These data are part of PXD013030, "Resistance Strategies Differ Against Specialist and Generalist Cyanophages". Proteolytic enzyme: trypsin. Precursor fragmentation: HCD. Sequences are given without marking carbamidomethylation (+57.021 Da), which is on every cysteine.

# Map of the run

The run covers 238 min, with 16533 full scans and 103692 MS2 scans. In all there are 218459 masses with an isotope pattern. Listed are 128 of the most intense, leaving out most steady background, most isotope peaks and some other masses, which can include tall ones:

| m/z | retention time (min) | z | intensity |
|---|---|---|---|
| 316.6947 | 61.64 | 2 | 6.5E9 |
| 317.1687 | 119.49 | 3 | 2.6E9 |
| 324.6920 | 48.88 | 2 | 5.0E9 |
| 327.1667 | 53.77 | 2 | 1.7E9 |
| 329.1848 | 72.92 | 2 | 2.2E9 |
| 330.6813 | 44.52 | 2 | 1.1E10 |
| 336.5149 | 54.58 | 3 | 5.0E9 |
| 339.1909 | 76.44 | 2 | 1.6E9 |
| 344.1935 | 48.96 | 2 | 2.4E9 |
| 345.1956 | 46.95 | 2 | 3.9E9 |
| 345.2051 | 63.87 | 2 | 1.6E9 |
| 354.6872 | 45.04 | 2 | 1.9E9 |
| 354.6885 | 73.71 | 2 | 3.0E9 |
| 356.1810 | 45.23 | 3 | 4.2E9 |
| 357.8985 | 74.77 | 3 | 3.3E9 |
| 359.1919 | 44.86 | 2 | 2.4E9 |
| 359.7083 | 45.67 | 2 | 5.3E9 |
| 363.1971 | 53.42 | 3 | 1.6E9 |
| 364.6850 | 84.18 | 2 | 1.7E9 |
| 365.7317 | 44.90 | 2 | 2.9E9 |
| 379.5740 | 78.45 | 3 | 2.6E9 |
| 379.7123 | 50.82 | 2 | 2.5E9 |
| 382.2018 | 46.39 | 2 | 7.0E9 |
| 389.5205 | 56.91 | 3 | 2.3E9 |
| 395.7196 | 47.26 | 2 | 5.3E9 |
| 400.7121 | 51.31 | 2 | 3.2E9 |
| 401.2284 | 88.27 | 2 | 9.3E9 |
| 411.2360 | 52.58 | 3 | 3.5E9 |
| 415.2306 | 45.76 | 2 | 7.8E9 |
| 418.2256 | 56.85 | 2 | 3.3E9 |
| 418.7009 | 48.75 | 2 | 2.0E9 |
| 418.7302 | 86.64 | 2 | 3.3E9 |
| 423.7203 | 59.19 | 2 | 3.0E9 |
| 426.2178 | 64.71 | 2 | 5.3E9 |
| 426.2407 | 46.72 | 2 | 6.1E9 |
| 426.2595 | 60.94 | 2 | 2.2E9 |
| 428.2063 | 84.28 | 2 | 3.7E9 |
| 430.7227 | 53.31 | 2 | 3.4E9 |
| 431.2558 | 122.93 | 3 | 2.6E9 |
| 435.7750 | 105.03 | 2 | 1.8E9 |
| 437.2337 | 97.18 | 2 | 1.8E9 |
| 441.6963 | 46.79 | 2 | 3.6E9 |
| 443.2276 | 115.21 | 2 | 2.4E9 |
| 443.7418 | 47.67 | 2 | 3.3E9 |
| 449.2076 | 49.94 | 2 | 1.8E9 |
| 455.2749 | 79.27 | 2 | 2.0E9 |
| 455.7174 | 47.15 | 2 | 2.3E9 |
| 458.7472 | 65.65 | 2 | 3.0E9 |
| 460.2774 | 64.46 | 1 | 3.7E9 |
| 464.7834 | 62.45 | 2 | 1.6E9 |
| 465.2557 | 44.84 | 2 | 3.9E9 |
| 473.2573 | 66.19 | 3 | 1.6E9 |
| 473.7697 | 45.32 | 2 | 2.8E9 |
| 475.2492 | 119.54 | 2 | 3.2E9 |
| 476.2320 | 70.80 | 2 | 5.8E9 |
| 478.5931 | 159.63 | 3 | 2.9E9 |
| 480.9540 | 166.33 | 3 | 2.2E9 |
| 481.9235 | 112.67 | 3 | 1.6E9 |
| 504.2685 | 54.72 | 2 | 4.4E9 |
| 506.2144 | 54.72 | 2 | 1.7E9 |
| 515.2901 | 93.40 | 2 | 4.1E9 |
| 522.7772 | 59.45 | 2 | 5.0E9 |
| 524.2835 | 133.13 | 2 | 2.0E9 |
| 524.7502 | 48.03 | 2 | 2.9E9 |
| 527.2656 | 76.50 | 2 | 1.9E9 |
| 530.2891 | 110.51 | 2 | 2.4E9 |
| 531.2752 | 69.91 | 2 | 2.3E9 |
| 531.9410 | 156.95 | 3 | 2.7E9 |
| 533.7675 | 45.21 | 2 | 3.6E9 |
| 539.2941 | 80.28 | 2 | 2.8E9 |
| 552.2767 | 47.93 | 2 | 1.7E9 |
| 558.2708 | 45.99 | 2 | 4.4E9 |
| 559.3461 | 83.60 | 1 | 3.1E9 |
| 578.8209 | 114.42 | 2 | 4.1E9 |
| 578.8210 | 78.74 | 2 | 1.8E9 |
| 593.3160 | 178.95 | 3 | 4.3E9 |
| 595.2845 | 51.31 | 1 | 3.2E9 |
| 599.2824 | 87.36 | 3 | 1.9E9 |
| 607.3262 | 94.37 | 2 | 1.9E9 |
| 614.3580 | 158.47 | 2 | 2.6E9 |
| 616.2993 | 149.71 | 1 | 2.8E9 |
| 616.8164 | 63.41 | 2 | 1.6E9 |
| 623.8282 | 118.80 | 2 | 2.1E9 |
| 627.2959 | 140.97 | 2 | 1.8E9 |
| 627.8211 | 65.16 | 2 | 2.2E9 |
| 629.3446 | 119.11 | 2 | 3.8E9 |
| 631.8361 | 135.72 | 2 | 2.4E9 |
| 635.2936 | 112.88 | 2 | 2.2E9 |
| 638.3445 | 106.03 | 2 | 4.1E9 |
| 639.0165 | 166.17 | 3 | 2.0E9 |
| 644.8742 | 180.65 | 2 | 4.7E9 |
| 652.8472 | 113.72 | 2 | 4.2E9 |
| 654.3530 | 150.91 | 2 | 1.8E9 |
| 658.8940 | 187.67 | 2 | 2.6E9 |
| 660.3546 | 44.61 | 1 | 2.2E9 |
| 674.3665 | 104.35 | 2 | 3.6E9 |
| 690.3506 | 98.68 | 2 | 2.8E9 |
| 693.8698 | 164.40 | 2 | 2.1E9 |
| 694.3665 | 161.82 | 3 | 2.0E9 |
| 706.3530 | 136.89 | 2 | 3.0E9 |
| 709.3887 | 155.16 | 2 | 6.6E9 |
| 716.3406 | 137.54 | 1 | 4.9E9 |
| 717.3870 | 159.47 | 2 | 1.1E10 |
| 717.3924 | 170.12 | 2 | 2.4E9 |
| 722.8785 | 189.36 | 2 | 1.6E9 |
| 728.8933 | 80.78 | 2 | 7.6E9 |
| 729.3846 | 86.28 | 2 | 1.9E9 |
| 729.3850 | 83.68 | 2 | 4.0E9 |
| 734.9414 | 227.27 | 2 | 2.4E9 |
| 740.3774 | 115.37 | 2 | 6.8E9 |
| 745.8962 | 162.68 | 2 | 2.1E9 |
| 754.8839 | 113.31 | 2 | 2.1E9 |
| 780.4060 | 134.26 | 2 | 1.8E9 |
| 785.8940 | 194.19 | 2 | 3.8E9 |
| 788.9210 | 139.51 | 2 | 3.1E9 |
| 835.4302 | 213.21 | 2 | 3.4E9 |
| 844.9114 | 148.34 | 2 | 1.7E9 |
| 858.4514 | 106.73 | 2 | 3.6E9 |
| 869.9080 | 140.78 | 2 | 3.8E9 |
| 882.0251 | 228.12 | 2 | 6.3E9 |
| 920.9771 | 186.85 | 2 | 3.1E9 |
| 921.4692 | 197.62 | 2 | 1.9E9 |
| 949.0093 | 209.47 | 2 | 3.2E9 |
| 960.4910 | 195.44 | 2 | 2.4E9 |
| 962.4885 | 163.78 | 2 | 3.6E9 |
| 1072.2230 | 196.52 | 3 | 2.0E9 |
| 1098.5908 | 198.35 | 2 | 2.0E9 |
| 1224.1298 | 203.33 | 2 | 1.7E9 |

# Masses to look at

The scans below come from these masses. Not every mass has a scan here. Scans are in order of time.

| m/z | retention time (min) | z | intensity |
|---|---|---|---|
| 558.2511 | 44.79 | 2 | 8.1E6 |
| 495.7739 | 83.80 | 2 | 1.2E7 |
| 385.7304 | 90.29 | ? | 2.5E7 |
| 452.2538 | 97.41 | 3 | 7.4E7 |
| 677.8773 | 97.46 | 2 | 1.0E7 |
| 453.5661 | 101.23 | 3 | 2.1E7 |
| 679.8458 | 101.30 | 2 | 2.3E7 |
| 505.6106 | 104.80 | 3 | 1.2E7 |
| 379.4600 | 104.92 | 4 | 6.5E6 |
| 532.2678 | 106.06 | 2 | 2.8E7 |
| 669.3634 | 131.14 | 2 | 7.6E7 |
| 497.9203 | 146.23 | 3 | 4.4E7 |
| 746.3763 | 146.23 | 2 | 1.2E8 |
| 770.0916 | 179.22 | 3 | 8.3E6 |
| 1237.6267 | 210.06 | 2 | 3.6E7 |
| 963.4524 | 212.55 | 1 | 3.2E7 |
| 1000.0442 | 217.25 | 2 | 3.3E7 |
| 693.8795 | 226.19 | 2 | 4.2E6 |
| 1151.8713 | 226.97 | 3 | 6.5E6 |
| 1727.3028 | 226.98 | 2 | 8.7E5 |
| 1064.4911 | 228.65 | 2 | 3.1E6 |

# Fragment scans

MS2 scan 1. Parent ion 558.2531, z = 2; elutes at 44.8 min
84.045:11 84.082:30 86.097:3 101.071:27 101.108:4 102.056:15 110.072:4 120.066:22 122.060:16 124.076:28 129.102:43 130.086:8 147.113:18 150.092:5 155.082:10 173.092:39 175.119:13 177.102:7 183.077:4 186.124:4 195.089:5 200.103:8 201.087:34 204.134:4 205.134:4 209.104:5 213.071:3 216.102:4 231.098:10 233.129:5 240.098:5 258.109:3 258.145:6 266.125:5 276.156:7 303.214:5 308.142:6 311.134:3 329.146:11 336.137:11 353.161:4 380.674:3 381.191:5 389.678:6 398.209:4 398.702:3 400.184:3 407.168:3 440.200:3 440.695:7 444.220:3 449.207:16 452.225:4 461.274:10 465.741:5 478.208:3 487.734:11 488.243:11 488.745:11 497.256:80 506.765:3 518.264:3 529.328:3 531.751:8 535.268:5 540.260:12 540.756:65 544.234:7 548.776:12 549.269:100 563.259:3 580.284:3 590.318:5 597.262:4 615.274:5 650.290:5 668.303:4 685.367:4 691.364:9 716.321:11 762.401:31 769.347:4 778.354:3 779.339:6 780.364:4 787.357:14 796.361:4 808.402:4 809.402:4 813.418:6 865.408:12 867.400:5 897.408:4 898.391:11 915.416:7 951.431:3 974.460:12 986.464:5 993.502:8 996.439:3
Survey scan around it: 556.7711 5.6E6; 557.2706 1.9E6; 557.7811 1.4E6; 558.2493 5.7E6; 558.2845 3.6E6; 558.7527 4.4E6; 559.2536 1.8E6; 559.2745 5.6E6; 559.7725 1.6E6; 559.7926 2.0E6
Peak assignments: 84.045 = imm. E-H2O, 101.071 = imm. Q, 102.056 = y1-H2O, 110.072 = imm. H, 120.066 = y1, 173.092 = a2, 183.077 = b2-H2O, 201.087 = b2, 231.098 = y2-H2O, 308.142 = y6²⁺, 311.134 = b3-H2O, 329.146 = b3, 336.137 = y3, 381.191 = int ATAH, 400.184 = b4, 449.207 = y9-H2O²⁺, 544.234 = y5, 597.262 = y6-H2O, 615.274 = y6, 716.321 = y7, 769.347 = y8-H2O, 780.364 = b8, 787.357 = y8, 867.400 = b9, 897.408 = y9-H2O, 898.391 = y9-NH3, 915.416 = y9, 996.439 = b10
Assignment: AEQATAHASET
Probability correct: 99%
Lower-ranked matches: -

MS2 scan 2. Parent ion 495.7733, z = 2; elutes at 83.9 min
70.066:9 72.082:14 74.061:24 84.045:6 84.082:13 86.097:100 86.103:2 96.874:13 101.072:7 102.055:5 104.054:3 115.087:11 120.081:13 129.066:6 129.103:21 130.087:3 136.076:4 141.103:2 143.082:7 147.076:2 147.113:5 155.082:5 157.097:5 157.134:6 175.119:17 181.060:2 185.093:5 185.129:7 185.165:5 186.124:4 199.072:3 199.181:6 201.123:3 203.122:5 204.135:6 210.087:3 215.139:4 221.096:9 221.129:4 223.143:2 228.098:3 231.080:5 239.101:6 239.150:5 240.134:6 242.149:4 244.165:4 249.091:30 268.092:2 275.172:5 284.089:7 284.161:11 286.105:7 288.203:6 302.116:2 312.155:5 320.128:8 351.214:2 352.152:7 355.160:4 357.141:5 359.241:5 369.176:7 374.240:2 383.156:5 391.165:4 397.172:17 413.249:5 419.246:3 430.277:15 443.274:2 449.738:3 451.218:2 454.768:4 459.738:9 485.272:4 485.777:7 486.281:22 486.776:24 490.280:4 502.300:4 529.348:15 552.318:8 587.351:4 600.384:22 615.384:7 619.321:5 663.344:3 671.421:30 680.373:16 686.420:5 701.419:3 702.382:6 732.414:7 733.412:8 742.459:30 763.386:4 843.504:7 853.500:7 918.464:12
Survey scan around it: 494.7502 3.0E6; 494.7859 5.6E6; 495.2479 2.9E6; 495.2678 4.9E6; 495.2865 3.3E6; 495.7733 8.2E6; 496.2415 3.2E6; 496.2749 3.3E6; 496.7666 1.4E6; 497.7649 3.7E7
Peak assignments: 72.082 = imm. V, 74.061 = imm. T, 86.097 = imm. L/I, 104.054 = imm. M, 115.087 = int AA-CO, 143.082 = int AA, 157.134 = int AL-CO, 175.119 = y1, 185.093 = b2-CH4SO, 185.129 = int AL, 221.096 = a2, 231.080 = b2-H2O, 242.149 = int AAV, 249.091 = b2, 288.203 = y2, 302.116 = b3-H2O, 320.128 = b3, 359.241 = y3, 391.165 = b4, 413.249 = y4-NH3, 430.277 = y4, 529.348 = y5, 600.384 = y6, 671.421 = y7, 742.459 = y8, 843.504 = y9
Assignment: M[Oxidation]TAAAVAALR
Probability correct: 99%
Lower-ranked matches: -

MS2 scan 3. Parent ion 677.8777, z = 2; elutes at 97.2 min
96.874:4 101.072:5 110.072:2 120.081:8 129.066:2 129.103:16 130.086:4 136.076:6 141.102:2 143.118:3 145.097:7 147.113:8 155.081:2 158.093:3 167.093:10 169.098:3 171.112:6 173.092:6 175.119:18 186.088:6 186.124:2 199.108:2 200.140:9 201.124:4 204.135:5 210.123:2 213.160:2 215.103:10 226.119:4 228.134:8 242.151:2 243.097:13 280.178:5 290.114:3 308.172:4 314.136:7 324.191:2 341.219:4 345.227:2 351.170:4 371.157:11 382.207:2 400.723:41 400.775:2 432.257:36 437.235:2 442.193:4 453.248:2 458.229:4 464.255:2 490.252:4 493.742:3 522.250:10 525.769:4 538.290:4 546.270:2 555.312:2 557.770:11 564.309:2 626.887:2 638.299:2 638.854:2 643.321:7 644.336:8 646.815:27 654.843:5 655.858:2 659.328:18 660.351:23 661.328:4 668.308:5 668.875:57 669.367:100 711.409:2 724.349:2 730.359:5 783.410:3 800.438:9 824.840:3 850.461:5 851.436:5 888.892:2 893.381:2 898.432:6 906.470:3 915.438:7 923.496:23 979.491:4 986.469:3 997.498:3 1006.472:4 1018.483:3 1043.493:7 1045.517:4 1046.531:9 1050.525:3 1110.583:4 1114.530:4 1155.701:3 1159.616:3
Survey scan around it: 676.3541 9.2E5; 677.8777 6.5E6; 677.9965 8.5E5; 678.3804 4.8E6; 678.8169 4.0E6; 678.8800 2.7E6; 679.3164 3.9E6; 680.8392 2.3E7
Peak assignments: 101.072 = a1, 158.093 = y1-NH3, 175.119 = y1, 200.140 = a2, 201.124 = int LS, 210.123 = b2-H2O, 213.160 = int VL, 215.103 = int VD, 228.134 = b2, 324.191 = b3-NH3, 341.219 = b3, 400.723 = y7²⁺, 432.257 = y4, 453.248 = b8-H2O²⁺, 538.290 = b5-NH3, 555.312 = b5, 564.309 = y10²⁺, 644.336 = y6, 668.875 = precursor-H2O²⁺, 669.367 = precursor-NH3²⁺, 711.409 = b6, 783.410 = y7-NH3, 800.438 = y7, 898.432 = y8-NH3, 906.470 = b8-NH3, 923.496 = b8, 997.498 = y9-NH3, 1110.583 = y10-NH3
Assignment: QVLVDRPDLSGR
Probability correct: 99%
Lower-ranked matches: -

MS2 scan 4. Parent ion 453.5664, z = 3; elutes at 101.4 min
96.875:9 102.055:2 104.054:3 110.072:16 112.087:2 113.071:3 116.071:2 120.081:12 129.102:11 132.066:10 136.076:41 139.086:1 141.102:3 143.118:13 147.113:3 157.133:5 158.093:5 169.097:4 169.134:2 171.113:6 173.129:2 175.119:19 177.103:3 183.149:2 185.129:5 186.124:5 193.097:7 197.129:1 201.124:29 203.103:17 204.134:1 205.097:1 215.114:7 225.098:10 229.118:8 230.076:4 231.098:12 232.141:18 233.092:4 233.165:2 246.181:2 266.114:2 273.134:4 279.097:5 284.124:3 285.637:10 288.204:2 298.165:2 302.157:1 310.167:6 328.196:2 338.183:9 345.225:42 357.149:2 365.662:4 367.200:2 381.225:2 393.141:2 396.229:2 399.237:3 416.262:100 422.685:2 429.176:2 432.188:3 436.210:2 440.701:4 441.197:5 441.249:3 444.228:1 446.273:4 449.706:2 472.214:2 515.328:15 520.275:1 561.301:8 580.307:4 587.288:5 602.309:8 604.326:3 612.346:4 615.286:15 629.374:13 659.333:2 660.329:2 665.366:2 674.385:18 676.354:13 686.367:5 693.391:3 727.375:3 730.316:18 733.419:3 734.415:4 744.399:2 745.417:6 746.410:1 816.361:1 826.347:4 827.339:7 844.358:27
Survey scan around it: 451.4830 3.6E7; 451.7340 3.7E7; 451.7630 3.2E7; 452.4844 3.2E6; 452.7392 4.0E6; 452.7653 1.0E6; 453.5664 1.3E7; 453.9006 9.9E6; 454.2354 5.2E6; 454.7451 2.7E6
Peak assignments: 110.072 = imm. H, 112.087 = imm. R-NH3, 136.076 = imm. Y, 143.118 = int VA-CO, 157.133 = int AL-CO, 158.093 = y1-NH3, 171.113 = int VA, 173.129 = int SL-CO, 175.119 = y1, 185.129 = int AL, 201.124 = int SL, 215.114 = y2-NH3, 225.098 = b2, 230.076 = int DN, 232.141 = y2, 279.097 = int YD, 328.196 = y3-NH3, 338.183 = b3, 345.225 = y3, 357.149 = b6-NH3²⁺, 365.662 = b6²⁺, 393.141 = int NYD, 399.237 = y4-NH3, 416.262 = y4, 422.685 = b7²⁺, 472.214 = b8²⁺, 515.328 = y5, 602.309 = y11-H2O²⁺, 612.346 = y6-NH3, 615.286 = b5, 629.374 = y6, 727.375 = y7-NH3, 730.316 = b6, 744.399 = y7, 816.361 = a7, 826.347 = b7-H2O, 827.339 = b7-NH3, 844.358 = b7
Assignment: HSLNYDNVALGR
Probability correct: 99%
Lower-ranked matches: -

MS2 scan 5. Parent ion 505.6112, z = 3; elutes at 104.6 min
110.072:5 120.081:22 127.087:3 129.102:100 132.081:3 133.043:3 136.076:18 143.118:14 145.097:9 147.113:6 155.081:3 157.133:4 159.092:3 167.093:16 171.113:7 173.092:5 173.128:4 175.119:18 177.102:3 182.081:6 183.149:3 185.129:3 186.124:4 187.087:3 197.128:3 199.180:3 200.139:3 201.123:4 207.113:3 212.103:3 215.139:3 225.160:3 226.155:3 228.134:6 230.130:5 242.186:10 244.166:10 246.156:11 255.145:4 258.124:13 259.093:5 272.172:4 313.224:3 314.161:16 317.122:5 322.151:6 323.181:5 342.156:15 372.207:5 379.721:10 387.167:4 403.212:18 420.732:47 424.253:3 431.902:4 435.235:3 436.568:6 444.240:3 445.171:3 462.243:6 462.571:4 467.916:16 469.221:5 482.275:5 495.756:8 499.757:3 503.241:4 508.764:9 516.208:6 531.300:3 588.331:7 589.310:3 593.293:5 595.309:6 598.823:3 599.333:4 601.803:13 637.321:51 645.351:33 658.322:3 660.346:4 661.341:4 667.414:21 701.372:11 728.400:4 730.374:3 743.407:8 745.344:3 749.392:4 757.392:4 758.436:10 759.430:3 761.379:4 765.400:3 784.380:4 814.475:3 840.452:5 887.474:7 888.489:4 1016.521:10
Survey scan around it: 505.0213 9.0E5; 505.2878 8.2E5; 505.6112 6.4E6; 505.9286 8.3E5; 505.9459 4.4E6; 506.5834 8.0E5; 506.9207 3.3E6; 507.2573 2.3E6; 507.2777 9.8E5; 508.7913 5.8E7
Peak assignments: 159.092 = imm. W, 175.119 = y1, 225.160 = b2-NH3, 228.134 = int IGG, 242.186 = b2, 313.224 = b3, 323.181 = y6²⁺, 379.721 = y7²⁺, 387.167 = int AWE, 403.212 = y3, 435.235 = y8-H2O²⁺, 444.240 = y8²⁺, 445.171 = int WEE, 467.916 = y12³⁺, 482.275 = b4-NH3, 499.757 = y9-H2O²⁺, 508.764 = y9²⁺, 516.208 = int AWEE, 588.331 = y5, 593.293 = y10-NH3²⁺, 601.803 = y10²⁺, 637.321 = y11²⁺, 645.351 = y6, 701.372 = y12²⁺, 757.392 = b6, 758.436 = y7, 887.474 = y8, 1016.521 = y9
Assignment: LKAWEEIGGKPMR
Probability correct: 98%
Lower-ranked matches: -

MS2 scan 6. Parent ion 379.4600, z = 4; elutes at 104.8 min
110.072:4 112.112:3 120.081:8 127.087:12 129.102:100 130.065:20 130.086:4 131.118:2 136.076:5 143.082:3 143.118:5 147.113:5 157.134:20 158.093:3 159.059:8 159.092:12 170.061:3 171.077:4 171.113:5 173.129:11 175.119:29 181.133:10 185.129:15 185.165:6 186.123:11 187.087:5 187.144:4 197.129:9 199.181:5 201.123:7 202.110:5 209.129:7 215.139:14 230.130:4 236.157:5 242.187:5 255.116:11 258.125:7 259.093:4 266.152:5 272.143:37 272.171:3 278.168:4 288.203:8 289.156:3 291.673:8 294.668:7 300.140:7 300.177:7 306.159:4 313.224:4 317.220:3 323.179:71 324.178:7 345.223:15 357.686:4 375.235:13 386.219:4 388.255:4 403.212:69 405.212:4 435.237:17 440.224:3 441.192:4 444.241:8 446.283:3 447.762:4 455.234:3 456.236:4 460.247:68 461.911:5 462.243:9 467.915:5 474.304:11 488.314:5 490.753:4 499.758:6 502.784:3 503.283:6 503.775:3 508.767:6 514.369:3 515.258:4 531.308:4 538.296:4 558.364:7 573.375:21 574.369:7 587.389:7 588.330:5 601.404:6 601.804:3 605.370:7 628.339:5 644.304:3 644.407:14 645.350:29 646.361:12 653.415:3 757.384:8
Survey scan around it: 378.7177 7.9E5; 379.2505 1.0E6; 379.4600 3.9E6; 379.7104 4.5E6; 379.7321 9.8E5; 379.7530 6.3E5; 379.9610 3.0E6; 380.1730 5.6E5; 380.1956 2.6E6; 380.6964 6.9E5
The same neutral mass as scan 5, in a different charge state and at about the same time. Recurring here: that scan's y3, y5, y6, y6²⁺, y8²⁺, y9²⁺, y10²⁺ and y12³⁺.
Peak assignments: 158.093 = y1-NH3, 159.092 = imm. W, 175.119 = y1, 202.110 = y3²⁺, 242.187 = b2, 294.668 = y5²⁺, 306.159 = y2, 313.224 = b3, 323.179 = y6²⁺, 386.219 = int KAW, 403.212 = y3, 435.237 = y8-H2O²⁺, 444.241 = y8²⁺, 467.915 = y12³⁺, 499.758 = y9-H2O²⁺, 508.767 = y9²⁺, 515.258 = int KAWE, 531.308 = y4, 588.330 = y5, 601.804 = y10²⁺, 645.350 = y6, 757.384 = b6
Assignment: LKAWEEIGGKPMR
Probability correct: 99%
Lower-ranked matches: -

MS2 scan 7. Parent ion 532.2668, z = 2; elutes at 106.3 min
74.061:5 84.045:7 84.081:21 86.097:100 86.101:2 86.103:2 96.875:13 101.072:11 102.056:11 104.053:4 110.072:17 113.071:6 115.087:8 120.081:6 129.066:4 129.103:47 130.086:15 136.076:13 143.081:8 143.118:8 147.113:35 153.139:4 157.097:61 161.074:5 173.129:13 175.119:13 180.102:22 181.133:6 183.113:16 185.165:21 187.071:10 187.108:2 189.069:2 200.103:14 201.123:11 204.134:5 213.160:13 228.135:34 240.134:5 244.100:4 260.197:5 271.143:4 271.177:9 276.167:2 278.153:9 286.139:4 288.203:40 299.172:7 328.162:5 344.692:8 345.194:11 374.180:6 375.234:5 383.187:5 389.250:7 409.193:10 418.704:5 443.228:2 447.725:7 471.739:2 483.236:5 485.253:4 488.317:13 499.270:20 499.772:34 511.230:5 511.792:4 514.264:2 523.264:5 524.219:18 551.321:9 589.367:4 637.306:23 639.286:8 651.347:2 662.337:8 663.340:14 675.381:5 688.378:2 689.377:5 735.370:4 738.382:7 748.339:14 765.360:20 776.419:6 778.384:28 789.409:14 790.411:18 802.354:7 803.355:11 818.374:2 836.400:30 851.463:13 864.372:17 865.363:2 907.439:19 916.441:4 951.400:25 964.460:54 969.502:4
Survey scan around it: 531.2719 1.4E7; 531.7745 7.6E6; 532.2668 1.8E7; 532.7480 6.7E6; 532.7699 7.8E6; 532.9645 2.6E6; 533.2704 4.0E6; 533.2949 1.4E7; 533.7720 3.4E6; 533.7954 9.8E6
Peak assignments: 84.045 = imm. Q-NH3, 84.081 = imm. K-NH3, 86.097 = imm. L/I, 101.072 = imm. Q, 104.053 = imm. M, 115.087 = int AA-CO, 129.066 = int GA, 129.103 = a2, 130.086 = y1-NH3, 143.081 = int AA, 147.113 = y1, 157.097 = b2, 200.103 = int AQ, 228.135 = b3, 271.143 = int AAQ, 271.177 = a4, 278.153 = y2, 299.172 = b4, 328.162 = int GAAQ, 374.180 = y6-H2O²⁺, 383.187 = y6²⁺, 409.193 = y3, 418.704 = y7²⁺, 523.264 = precursor-H2O²⁺, 524.219 = y4, 637.306 = y5, 748.339 = y6-NH3, 765.360 = y6, 836.400 = y7, 907.439 = y8, 964.460 = y9
Assignment: VGAAQIDMMK
Probability correct: 99%
Lower-ranked matches: -

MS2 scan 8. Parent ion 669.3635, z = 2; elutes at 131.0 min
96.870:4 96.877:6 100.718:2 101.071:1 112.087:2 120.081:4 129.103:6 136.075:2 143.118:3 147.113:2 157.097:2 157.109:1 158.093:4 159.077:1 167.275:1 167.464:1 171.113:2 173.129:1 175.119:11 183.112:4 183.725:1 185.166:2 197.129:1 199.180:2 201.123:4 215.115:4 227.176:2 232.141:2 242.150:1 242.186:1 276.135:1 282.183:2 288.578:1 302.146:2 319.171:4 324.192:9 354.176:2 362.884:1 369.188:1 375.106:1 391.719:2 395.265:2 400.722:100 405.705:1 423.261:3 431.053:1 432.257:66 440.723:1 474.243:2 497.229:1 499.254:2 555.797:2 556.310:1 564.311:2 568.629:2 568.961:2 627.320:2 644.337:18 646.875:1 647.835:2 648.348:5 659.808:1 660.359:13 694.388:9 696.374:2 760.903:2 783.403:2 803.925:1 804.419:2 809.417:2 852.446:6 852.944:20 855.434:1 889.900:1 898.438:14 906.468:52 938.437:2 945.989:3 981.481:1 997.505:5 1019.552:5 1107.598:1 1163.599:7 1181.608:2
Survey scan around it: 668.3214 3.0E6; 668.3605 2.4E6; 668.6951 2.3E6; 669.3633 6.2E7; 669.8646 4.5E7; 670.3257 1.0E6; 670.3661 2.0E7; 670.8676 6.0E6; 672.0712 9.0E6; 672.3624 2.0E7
Against scan 3, this peptide measures about 17.03 Da lighter. The peaks in common include scan 3's y1, y4, y6, y7²⁺ and y10²⁺. Shifted by that mass: scan 3's b3 to 324.192, b6 to 694.388, b8 to 906.468.
Peak assignments: 101.071 = imm. Q, 112.087 = imm. R-NH3, 157.109 = y1-H2O, 158.093 = y1-NH3, 173.129 = int LS-CO, 175.119 = y1, 183.112 = a2, 201.123 = int LS, 215.115 = y2-NH3, 232.141 = y2, 302.146 = y3-NH3, 319.171 = y3, 324.192 = b3, 369.188 = int DRP, 391.719 = y7-H2O²⁺, 395.265 = a4, 400.722 = y7²⁺, 423.261 = b4, 432.257 = y4, 499.254 = y9-NH3²⁺, 555.797 = y10-NH3²⁺, 564.311 = y10²⁺, 644.337 = y6, 660.359 = precursor-H2O²⁺, 694.388 = b6, 783.403 = y7-NH3, 898.438 = y8-NH3, 906.468 = b8, 997.505 = y9-NH3, 1019.552 = b9, 1163.599 = b11
Assignment: [Gln->pyro-Glu]-QVLVDRPDLSGR
Probability correct: 99%
Lower-ranked matches: -

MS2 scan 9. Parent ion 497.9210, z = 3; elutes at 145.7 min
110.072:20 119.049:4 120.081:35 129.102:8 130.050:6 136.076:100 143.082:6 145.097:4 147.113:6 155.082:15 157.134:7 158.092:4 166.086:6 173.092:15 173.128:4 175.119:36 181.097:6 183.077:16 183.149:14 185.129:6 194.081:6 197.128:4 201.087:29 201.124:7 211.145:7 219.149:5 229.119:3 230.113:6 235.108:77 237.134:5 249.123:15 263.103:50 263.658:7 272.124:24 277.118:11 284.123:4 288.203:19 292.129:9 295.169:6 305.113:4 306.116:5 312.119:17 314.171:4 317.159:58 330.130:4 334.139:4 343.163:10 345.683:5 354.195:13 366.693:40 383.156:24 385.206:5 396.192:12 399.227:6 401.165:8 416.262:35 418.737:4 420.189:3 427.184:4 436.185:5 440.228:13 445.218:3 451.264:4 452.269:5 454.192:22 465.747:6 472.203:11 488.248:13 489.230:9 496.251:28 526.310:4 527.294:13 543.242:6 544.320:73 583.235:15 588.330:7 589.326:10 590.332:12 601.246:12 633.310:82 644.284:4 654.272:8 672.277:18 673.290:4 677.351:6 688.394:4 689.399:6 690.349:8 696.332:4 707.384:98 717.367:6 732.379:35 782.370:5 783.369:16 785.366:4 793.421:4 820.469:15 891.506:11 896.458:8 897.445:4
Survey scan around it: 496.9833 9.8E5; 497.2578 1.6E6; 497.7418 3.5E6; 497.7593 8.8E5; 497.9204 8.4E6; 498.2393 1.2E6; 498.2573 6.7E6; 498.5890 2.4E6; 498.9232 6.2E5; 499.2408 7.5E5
Peak assignments: 136.076 = imm. Y, 143.082 = int AA, 157.134 = int AL-CO, 158.092 = y1-NH3, 173.092 = a2, 175.119 = y1, 183.077 = b2-H2O, 185.129 = int AL, 201.087 = b2, 272.124 = int AEA, 288.203 = y2, 292.129 = int YQ, 312.119 = b3-H2O, 314.171 = int EAL, 330.130 = b3, 343.163 = int AEAA, 345.683 = y5-NH3²⁺, 354.195 = y5²⁺, 383.156 = b4-H2O, 385.206 = int AEAL, 401.165 = b4, 416.262 = y3, 420.189 = int YQQ, 454.192 = b5-H2O, 472.203 = b5, 526.310 = y4-H2O, 527.294 = y4-NH3, 544.320 = y4, 583.235 = b6-H2O, 601.246 = b6, 644.284 = a7, 654.272 = b7-H2O, 672.277 = b7, 707.384 = y5, 785.366 = b8, 820.469 = y6, 891.506 = y7
Assignment: EAEAAEALYQQIR
Probability correct: 99%
Lower-ranked matches: -

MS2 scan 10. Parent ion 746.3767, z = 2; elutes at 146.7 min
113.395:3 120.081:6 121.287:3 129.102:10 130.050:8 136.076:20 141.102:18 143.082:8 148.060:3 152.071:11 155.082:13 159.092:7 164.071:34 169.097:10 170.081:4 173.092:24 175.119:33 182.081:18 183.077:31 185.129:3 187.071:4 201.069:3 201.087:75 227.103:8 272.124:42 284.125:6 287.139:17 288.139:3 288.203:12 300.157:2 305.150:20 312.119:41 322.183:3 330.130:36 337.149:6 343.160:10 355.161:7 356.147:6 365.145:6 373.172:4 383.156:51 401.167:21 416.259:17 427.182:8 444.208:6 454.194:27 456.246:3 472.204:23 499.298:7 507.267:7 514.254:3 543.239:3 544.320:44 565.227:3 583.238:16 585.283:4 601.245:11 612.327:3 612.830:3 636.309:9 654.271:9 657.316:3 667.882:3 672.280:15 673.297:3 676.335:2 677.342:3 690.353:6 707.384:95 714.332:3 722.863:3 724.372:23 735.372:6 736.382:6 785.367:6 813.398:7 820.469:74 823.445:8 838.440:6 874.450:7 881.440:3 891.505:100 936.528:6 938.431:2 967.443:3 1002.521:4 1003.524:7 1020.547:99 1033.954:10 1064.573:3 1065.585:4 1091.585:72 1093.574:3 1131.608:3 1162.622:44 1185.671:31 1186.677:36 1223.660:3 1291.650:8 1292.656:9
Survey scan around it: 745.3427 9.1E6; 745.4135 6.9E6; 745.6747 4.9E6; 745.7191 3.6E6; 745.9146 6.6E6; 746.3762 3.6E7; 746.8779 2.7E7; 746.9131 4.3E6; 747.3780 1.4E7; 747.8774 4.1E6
Same neutral mass as scan 9, at another charge. Shared peaks include that scan's b8, y1, y2, y3, y4, y5, y6 and y7.
Peak assignments: 136.076 = imm. Y, 143.082 = int AA, 173.092 = a2, 175.119 = y1, 183.077 = b2-H2O, 185.129 = int AL, 201.087 = b2, 272.124 = int AEA, 288.203 = y2, 312.119 = b3-H2O, 330.130 = b3, 343.160 = int AEAA, 373.172 = a4, 383.156 = b4-H2O, 401.167 = b4, 416.259 = y3, 444.208 = a5, 454.194 = b5-H2O, 472.204 = b5, 544.320 = y4, 583.238 = b6-H2O, 601.245 = b6, 654.271 = b7-H2O, 672.280 = b7, 690.353 = y5-NH3, 707.384 = y5, 785.367 = b8, 820.469 = y6, 891.505 = y7, 1003.524 = y8-NH3, 1020.547 = y8, 1091.585 = y9, 1162.622 = y10
Assignment: EAEAAEALYQQIR
Probability correct: 99%
Lower-ranked matches: -

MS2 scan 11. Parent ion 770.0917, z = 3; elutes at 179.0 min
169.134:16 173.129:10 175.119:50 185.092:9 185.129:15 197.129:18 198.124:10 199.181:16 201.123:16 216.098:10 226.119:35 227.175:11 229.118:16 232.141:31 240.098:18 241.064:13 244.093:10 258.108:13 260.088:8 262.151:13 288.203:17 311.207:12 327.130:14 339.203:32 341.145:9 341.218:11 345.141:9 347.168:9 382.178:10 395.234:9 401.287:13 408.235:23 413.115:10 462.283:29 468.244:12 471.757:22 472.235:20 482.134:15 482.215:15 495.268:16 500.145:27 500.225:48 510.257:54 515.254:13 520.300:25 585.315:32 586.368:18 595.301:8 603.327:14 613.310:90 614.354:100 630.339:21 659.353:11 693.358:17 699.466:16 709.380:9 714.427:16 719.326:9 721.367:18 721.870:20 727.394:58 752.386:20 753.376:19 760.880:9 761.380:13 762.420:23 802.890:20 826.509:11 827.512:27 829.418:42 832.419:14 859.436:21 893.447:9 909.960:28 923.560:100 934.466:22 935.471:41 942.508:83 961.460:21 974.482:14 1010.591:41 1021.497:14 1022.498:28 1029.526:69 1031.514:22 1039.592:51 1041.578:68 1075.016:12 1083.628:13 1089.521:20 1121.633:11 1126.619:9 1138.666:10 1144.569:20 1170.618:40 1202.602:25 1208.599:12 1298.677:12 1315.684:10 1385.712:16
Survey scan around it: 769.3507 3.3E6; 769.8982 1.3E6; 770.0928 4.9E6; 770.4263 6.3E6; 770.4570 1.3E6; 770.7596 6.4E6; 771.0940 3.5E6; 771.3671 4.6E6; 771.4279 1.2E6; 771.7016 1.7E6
Peak assignments: 185.129 = b2, 327.130 = int EQS-H2O, 339.203 = int LPQ, 345.141 = int EQS, 462.283 = y8²⁺, 468.244 = int PQLE, 471.757 = b8²⁺, 585.315 = b5-H2O, 603.327 = b5, 614.354 = y5, 693.358 = b12²⁺, 826.509 = y7, 829.418 = b7, 923.560 = y8, 942.508 = b8, 1010.591 = y9, 1041.578 = b9, 1121.633 = y10-NH3, 1170.618 = b10, 1298.677 = b11, 1385.712 = b12
Assignment: ALFRDPELVEQSPVLPQLEK
Probability correct: 99%
Lower-ranked matches: -

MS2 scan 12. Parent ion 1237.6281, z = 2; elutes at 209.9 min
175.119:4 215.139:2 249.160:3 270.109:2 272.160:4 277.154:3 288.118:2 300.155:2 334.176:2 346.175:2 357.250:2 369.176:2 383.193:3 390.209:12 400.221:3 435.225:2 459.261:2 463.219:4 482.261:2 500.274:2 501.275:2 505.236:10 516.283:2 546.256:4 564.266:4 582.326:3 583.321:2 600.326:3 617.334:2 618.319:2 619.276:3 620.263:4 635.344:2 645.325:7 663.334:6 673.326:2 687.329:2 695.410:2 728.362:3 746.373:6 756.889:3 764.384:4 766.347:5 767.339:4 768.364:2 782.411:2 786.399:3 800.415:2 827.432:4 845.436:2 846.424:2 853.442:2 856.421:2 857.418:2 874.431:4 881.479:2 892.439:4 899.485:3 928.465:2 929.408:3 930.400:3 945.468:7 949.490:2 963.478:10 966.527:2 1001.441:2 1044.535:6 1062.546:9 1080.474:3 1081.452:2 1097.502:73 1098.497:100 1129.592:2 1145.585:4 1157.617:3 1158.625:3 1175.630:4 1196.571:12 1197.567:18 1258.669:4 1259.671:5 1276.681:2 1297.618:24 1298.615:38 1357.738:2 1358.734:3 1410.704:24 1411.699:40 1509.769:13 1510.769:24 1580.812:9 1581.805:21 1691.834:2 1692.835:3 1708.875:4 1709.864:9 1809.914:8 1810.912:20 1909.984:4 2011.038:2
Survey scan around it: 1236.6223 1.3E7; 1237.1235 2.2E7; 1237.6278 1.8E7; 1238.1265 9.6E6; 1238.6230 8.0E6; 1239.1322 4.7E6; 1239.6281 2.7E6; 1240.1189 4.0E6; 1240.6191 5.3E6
Peak assignments: no assignments
Assignment: unassigned
Some peaks fit a peptide that may have been co-isolated: YLGETVTQAVITVPAYFNDSQR (2+), giving 175.119 = y1, 277.154 = b2, 334.176 = b3, 390.209 = y3, 463.219 = b4, 505.236 = y4, 564.266 = b5, 619.276 = y5, 663.334 = b6, 764.384 = b7, 766.347 = y6, 892.439 = b8, 929.408 = y7, 963.478 = b9, 1062.546 = b10, 1097.502 = y9, 1175.630 = b11, 1196.571 = y10, 1276.681 = b12, 1297.618 = y11, 1410.704 = y12, 1509.769 = y13, 1580.812 = y14, 1708.875 = y15, 1809.914 = y16

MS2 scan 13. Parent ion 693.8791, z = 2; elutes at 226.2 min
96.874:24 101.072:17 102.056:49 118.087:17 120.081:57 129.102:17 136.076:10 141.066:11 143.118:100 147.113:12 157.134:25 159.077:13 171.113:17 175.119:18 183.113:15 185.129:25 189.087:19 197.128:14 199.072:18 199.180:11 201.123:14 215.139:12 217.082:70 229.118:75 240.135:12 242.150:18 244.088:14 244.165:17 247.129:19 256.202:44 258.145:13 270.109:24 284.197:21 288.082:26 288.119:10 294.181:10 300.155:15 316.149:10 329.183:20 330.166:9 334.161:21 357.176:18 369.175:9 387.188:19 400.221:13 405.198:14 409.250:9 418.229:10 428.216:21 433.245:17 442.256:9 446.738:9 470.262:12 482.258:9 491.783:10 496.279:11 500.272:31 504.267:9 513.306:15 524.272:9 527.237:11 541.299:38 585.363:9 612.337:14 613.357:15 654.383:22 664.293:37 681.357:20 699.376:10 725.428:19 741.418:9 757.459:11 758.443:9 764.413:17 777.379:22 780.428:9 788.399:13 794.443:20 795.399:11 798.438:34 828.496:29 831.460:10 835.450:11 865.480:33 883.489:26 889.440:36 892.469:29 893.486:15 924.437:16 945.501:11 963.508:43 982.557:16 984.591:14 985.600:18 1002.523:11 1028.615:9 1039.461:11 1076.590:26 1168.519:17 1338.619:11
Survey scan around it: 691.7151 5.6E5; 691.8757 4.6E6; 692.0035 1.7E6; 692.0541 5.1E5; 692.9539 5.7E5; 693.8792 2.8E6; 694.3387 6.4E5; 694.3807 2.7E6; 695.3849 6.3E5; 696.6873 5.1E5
Peak assignments: 101.072 = imm. Q, 102.056 = imm. E, 118.087 = y1, 157.134 = a2, 185.129 = b2, 229.118 = y2-H2O, 240.135 = int SAV-H2O, 242.150 = int AVA, 247.129 = y2, 258.145 = int SAV, 270.109 = int ASE-H2O, 288.119 = int ASE, 300.155 = b3, 316.149 = y3-H2O, 329.183 = int ASAV, 334.161 = y3, 357.176 = int LDQ, 387.188 = y4-H2O, 400.221 = a4, 405.198 = y4, 428.216 = b4, 470.262 = int LDQL, 504.267 = y5, 513.306 = a5, 524.272 = b5-NH3, 541.299 = b5, 654.383 = b6, 794.443 = b8-H2O, 865.480 = b9-H2O, 883.489 = b9, 982.557 = b10
Assignment: ALDQLLASAVASEV
Probability correct: 99%
Lower-ranked matches: -

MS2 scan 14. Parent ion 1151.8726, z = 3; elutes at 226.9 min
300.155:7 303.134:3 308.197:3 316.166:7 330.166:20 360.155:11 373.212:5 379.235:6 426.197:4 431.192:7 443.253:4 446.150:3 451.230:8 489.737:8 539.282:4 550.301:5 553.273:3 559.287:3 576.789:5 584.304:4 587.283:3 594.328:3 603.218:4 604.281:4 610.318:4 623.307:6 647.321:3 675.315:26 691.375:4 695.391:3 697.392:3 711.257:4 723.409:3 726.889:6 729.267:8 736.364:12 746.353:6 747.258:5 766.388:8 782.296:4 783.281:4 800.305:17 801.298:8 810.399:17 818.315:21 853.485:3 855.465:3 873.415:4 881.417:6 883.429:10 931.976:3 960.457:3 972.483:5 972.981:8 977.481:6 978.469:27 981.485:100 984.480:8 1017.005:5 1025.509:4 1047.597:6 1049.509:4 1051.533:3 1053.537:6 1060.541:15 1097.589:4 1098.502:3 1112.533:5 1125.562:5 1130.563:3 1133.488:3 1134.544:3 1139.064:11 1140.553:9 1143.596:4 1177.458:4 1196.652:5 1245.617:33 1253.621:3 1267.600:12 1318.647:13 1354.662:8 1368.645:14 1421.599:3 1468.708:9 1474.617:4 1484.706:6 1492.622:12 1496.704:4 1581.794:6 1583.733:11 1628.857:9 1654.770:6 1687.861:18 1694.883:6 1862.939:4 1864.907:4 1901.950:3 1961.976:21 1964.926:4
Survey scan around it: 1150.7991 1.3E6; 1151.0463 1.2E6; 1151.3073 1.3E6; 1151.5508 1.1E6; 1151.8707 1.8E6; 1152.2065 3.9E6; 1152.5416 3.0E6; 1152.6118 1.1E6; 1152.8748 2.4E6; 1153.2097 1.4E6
Peak assignments: 303.134 = a3, 308.197 = int PPL, 316.166 = int APF, 360.155 = int PFD, 379.235 = int APPL, 431.192 = int APFD, 446.150 = b4, 451.230 = y3, 550.301 = y4, 576.789 = y10²⁺, 594.328 = int PPLASQ, 604.281 = int PFDPF, 675.315 = int PFDPFA, 729.267 = b7-H2O, 736.364 = y6, 800.305 = b8-H2O, 801.298 = b8-NH3, 818.315 = b8, 883.429 = y7, 972.483 = y18-H2O²⁺, 972.981 = y18-NH3²⁺, 981.485 = y18²⁺, 984.480 = y8, 1017.005 = y19²⁺, 1130.563 = y21-NH3²⁺, 1139.064 = y21²⁺, 1177.458 = b11, 1267.600 = y11, 1318.647 = y24²⁺, 1368.645 = y12, 1421.599 = b13, 1474.617 = b14-H2O, 1492.622 = b14, 1496.704 = y13, 1583.733 = y14, 1654.770 = y15, 1864.907 = y17, 1961.976 = y18
Assignment: SQDDETAAPFDPFAPPLASQTDPATFGEVFER
Probability correct: 90%
Lower-ranked matches: -

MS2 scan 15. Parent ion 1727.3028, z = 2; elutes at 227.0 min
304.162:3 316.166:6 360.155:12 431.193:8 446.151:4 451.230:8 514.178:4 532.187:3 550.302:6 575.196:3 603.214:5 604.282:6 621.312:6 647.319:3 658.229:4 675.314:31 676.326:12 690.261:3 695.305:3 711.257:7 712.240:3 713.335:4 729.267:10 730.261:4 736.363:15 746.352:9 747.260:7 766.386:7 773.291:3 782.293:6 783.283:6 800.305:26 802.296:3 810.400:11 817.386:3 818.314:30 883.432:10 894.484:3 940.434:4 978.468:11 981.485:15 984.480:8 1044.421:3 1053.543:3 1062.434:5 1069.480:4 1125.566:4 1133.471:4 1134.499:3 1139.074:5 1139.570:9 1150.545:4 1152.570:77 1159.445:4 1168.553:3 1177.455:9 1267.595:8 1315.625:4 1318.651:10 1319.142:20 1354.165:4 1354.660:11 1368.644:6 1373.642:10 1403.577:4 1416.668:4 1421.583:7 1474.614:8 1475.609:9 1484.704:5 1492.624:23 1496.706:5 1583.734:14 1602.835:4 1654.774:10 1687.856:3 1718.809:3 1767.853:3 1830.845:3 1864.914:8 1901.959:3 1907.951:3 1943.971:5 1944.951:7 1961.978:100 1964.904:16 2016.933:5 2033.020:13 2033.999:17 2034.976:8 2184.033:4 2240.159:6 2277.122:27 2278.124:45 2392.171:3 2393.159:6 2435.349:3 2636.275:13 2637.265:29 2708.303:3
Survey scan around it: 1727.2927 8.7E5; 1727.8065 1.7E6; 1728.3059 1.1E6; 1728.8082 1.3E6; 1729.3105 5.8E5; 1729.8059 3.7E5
The same neutral mass as scan 14, in a different charge state and at about the same time. The peaks in common include that scan's y13, y14, y15, y17, y18, y18²⁺, y21²⁺ and y24²⁺.
Peak assignments: 304.162 = y2, 316.166 = int APF, 360.155 = int PFD, 431.193 = int APFD, 446.151 = b4, 451.230 = y3, 550.302 = y4, 575.196 = b5, 604.282 = int PFDPF, 658.229 = b6-H2O, 675.314 = int PFDPFA, 729.267 = b7-H2O, 730.261 = b7-NH3, 736.363 = y6, 800.305 = b8-H2O, 818.314 = b8, 883.432 = y7, 981.485 = y18²⁺, 984.480 = y8, 1044.421 = b10-H2O, 1062.434 = b10, 1139.074 = y21²⁺, 1139.570 = y21²⁺+i, 1152.570 = y10, 1159.445 = b11-H2O, 1177.455 = b11, 1267.595 = y11, 1318.651 = y24²⁺, 1319.142 = y24²⁺+i, 1354.165 = y25²⁺, 1354.660 = y25²⁺+i, 1368.644 = y12, 1403.577 = b13-H2O, 1421.583 = b13, 1474.614 = b14-H2O, 1475.609 = b14-NH3, 1492.624 = b14, 1496.706 = y13, 1583.734 = y14, 1654.774 = y15, 1767.853 = y16, 1864.914 = y17, 1943.971 = y18-H2O, 1944.951 = y18-NH3, 1961.978 = y18, 2033.020 = y19, 2277.122 = y21, 2278.124 = y21+i, 2392.171 = y22, 2393.159 = y22+i, 2636.275 = y24, 2637.265 = y24+i
Assignment: SQDDETAAPFDPFAPPLASQTDPATFGEVFER
Probability correct: 99%
Lower-ranked matches: -

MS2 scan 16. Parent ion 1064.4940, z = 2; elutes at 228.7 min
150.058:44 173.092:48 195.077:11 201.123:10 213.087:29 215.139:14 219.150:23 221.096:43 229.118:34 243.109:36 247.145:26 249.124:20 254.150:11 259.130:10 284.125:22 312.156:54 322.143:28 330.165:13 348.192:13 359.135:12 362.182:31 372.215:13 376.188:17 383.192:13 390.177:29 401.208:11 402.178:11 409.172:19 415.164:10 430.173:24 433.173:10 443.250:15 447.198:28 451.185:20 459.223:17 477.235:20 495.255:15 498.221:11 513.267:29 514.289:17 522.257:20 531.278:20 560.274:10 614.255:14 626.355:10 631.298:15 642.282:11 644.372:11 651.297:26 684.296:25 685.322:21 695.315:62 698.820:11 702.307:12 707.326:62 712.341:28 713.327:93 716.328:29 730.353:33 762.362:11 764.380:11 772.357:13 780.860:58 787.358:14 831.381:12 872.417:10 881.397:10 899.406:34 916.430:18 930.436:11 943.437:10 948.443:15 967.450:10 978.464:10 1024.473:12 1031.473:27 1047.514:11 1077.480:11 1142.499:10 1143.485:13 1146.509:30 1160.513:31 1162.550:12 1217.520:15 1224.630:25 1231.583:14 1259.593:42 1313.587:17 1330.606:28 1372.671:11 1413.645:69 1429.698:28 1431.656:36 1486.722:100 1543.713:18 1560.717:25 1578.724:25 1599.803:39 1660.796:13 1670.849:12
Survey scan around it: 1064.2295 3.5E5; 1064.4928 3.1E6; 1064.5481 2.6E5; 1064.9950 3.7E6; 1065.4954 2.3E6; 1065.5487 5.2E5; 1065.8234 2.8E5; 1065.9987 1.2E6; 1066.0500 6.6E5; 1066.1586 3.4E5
Peak assignments: 150.058 = y1, 221.096 = y2, 243.109 = b3, 312.156 = int VET-H2O, 322.143 = y3, 330.165 = int VET, 348.192 = int TFV, 362.182 = a4, 376.188 = int FVE, 390.177 = b4, 430.173 = b5-NH3, 433.173 = y4-H2O, 447.198 = b5, 451.185 = y4, 477.235 = int TFVE, 614.255 = b7-NH3, 712.341 = b8-H2O, 713.327 = b8-NH3, 730.353 = b8, 899.406 = b9-NH3, 916.430 = b9, 1142.499 = b11-H2O, 1143.485 = b11-NH3, 1217.520 = b12, 1313.587 = b13-NH3, 1330.606 = b13, 1413.645 = b14-H2O, 1431.656 = b14, 1560.717 = b15-H2O, 1578.724 = b15
Assignment: AGNFGPSVWDEGLTFVETAM
Probability correct: 99%
Lower-ranked matches: -

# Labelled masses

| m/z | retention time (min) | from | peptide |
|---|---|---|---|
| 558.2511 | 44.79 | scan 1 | AEQATAHASET |
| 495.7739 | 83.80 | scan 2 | M[Oxidation]TAAAVAALR |
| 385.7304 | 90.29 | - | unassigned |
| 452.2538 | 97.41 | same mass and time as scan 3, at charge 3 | QVLVDRPDLSGR |
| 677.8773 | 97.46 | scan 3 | QVLVDRPDLSGR |
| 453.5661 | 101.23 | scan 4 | HSLNYDNVALGR |
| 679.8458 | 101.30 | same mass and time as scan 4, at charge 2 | HSLNYDNVALGR |
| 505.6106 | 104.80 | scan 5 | LKAWEEIGGKPMR |
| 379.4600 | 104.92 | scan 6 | LKAWEEIGGKPMR |
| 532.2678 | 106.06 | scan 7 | VGAAQIDMMK |
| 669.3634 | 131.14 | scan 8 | [Gln->pyro-Glu]-QVLVDRPDLSGR |
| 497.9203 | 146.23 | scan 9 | EAEAAEALYQQIR |
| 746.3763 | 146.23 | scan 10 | EAEAAEALYQQIR |
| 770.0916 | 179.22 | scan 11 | ALFRDPELVEQSPVLPQLEK |
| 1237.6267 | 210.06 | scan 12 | unassigned |
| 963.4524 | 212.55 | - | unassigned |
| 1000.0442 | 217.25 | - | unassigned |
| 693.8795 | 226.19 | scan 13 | ALDQLLASAVASEV |
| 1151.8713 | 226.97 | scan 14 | SQDDETAAPFDPFAPPLASQTDPATFGEVFER |
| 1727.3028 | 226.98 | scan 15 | SQDDETAAPFDPFAPPLASQTDPATFGEVFER |
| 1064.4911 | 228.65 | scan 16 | AGNFGPSVWDEGLTFVETAM |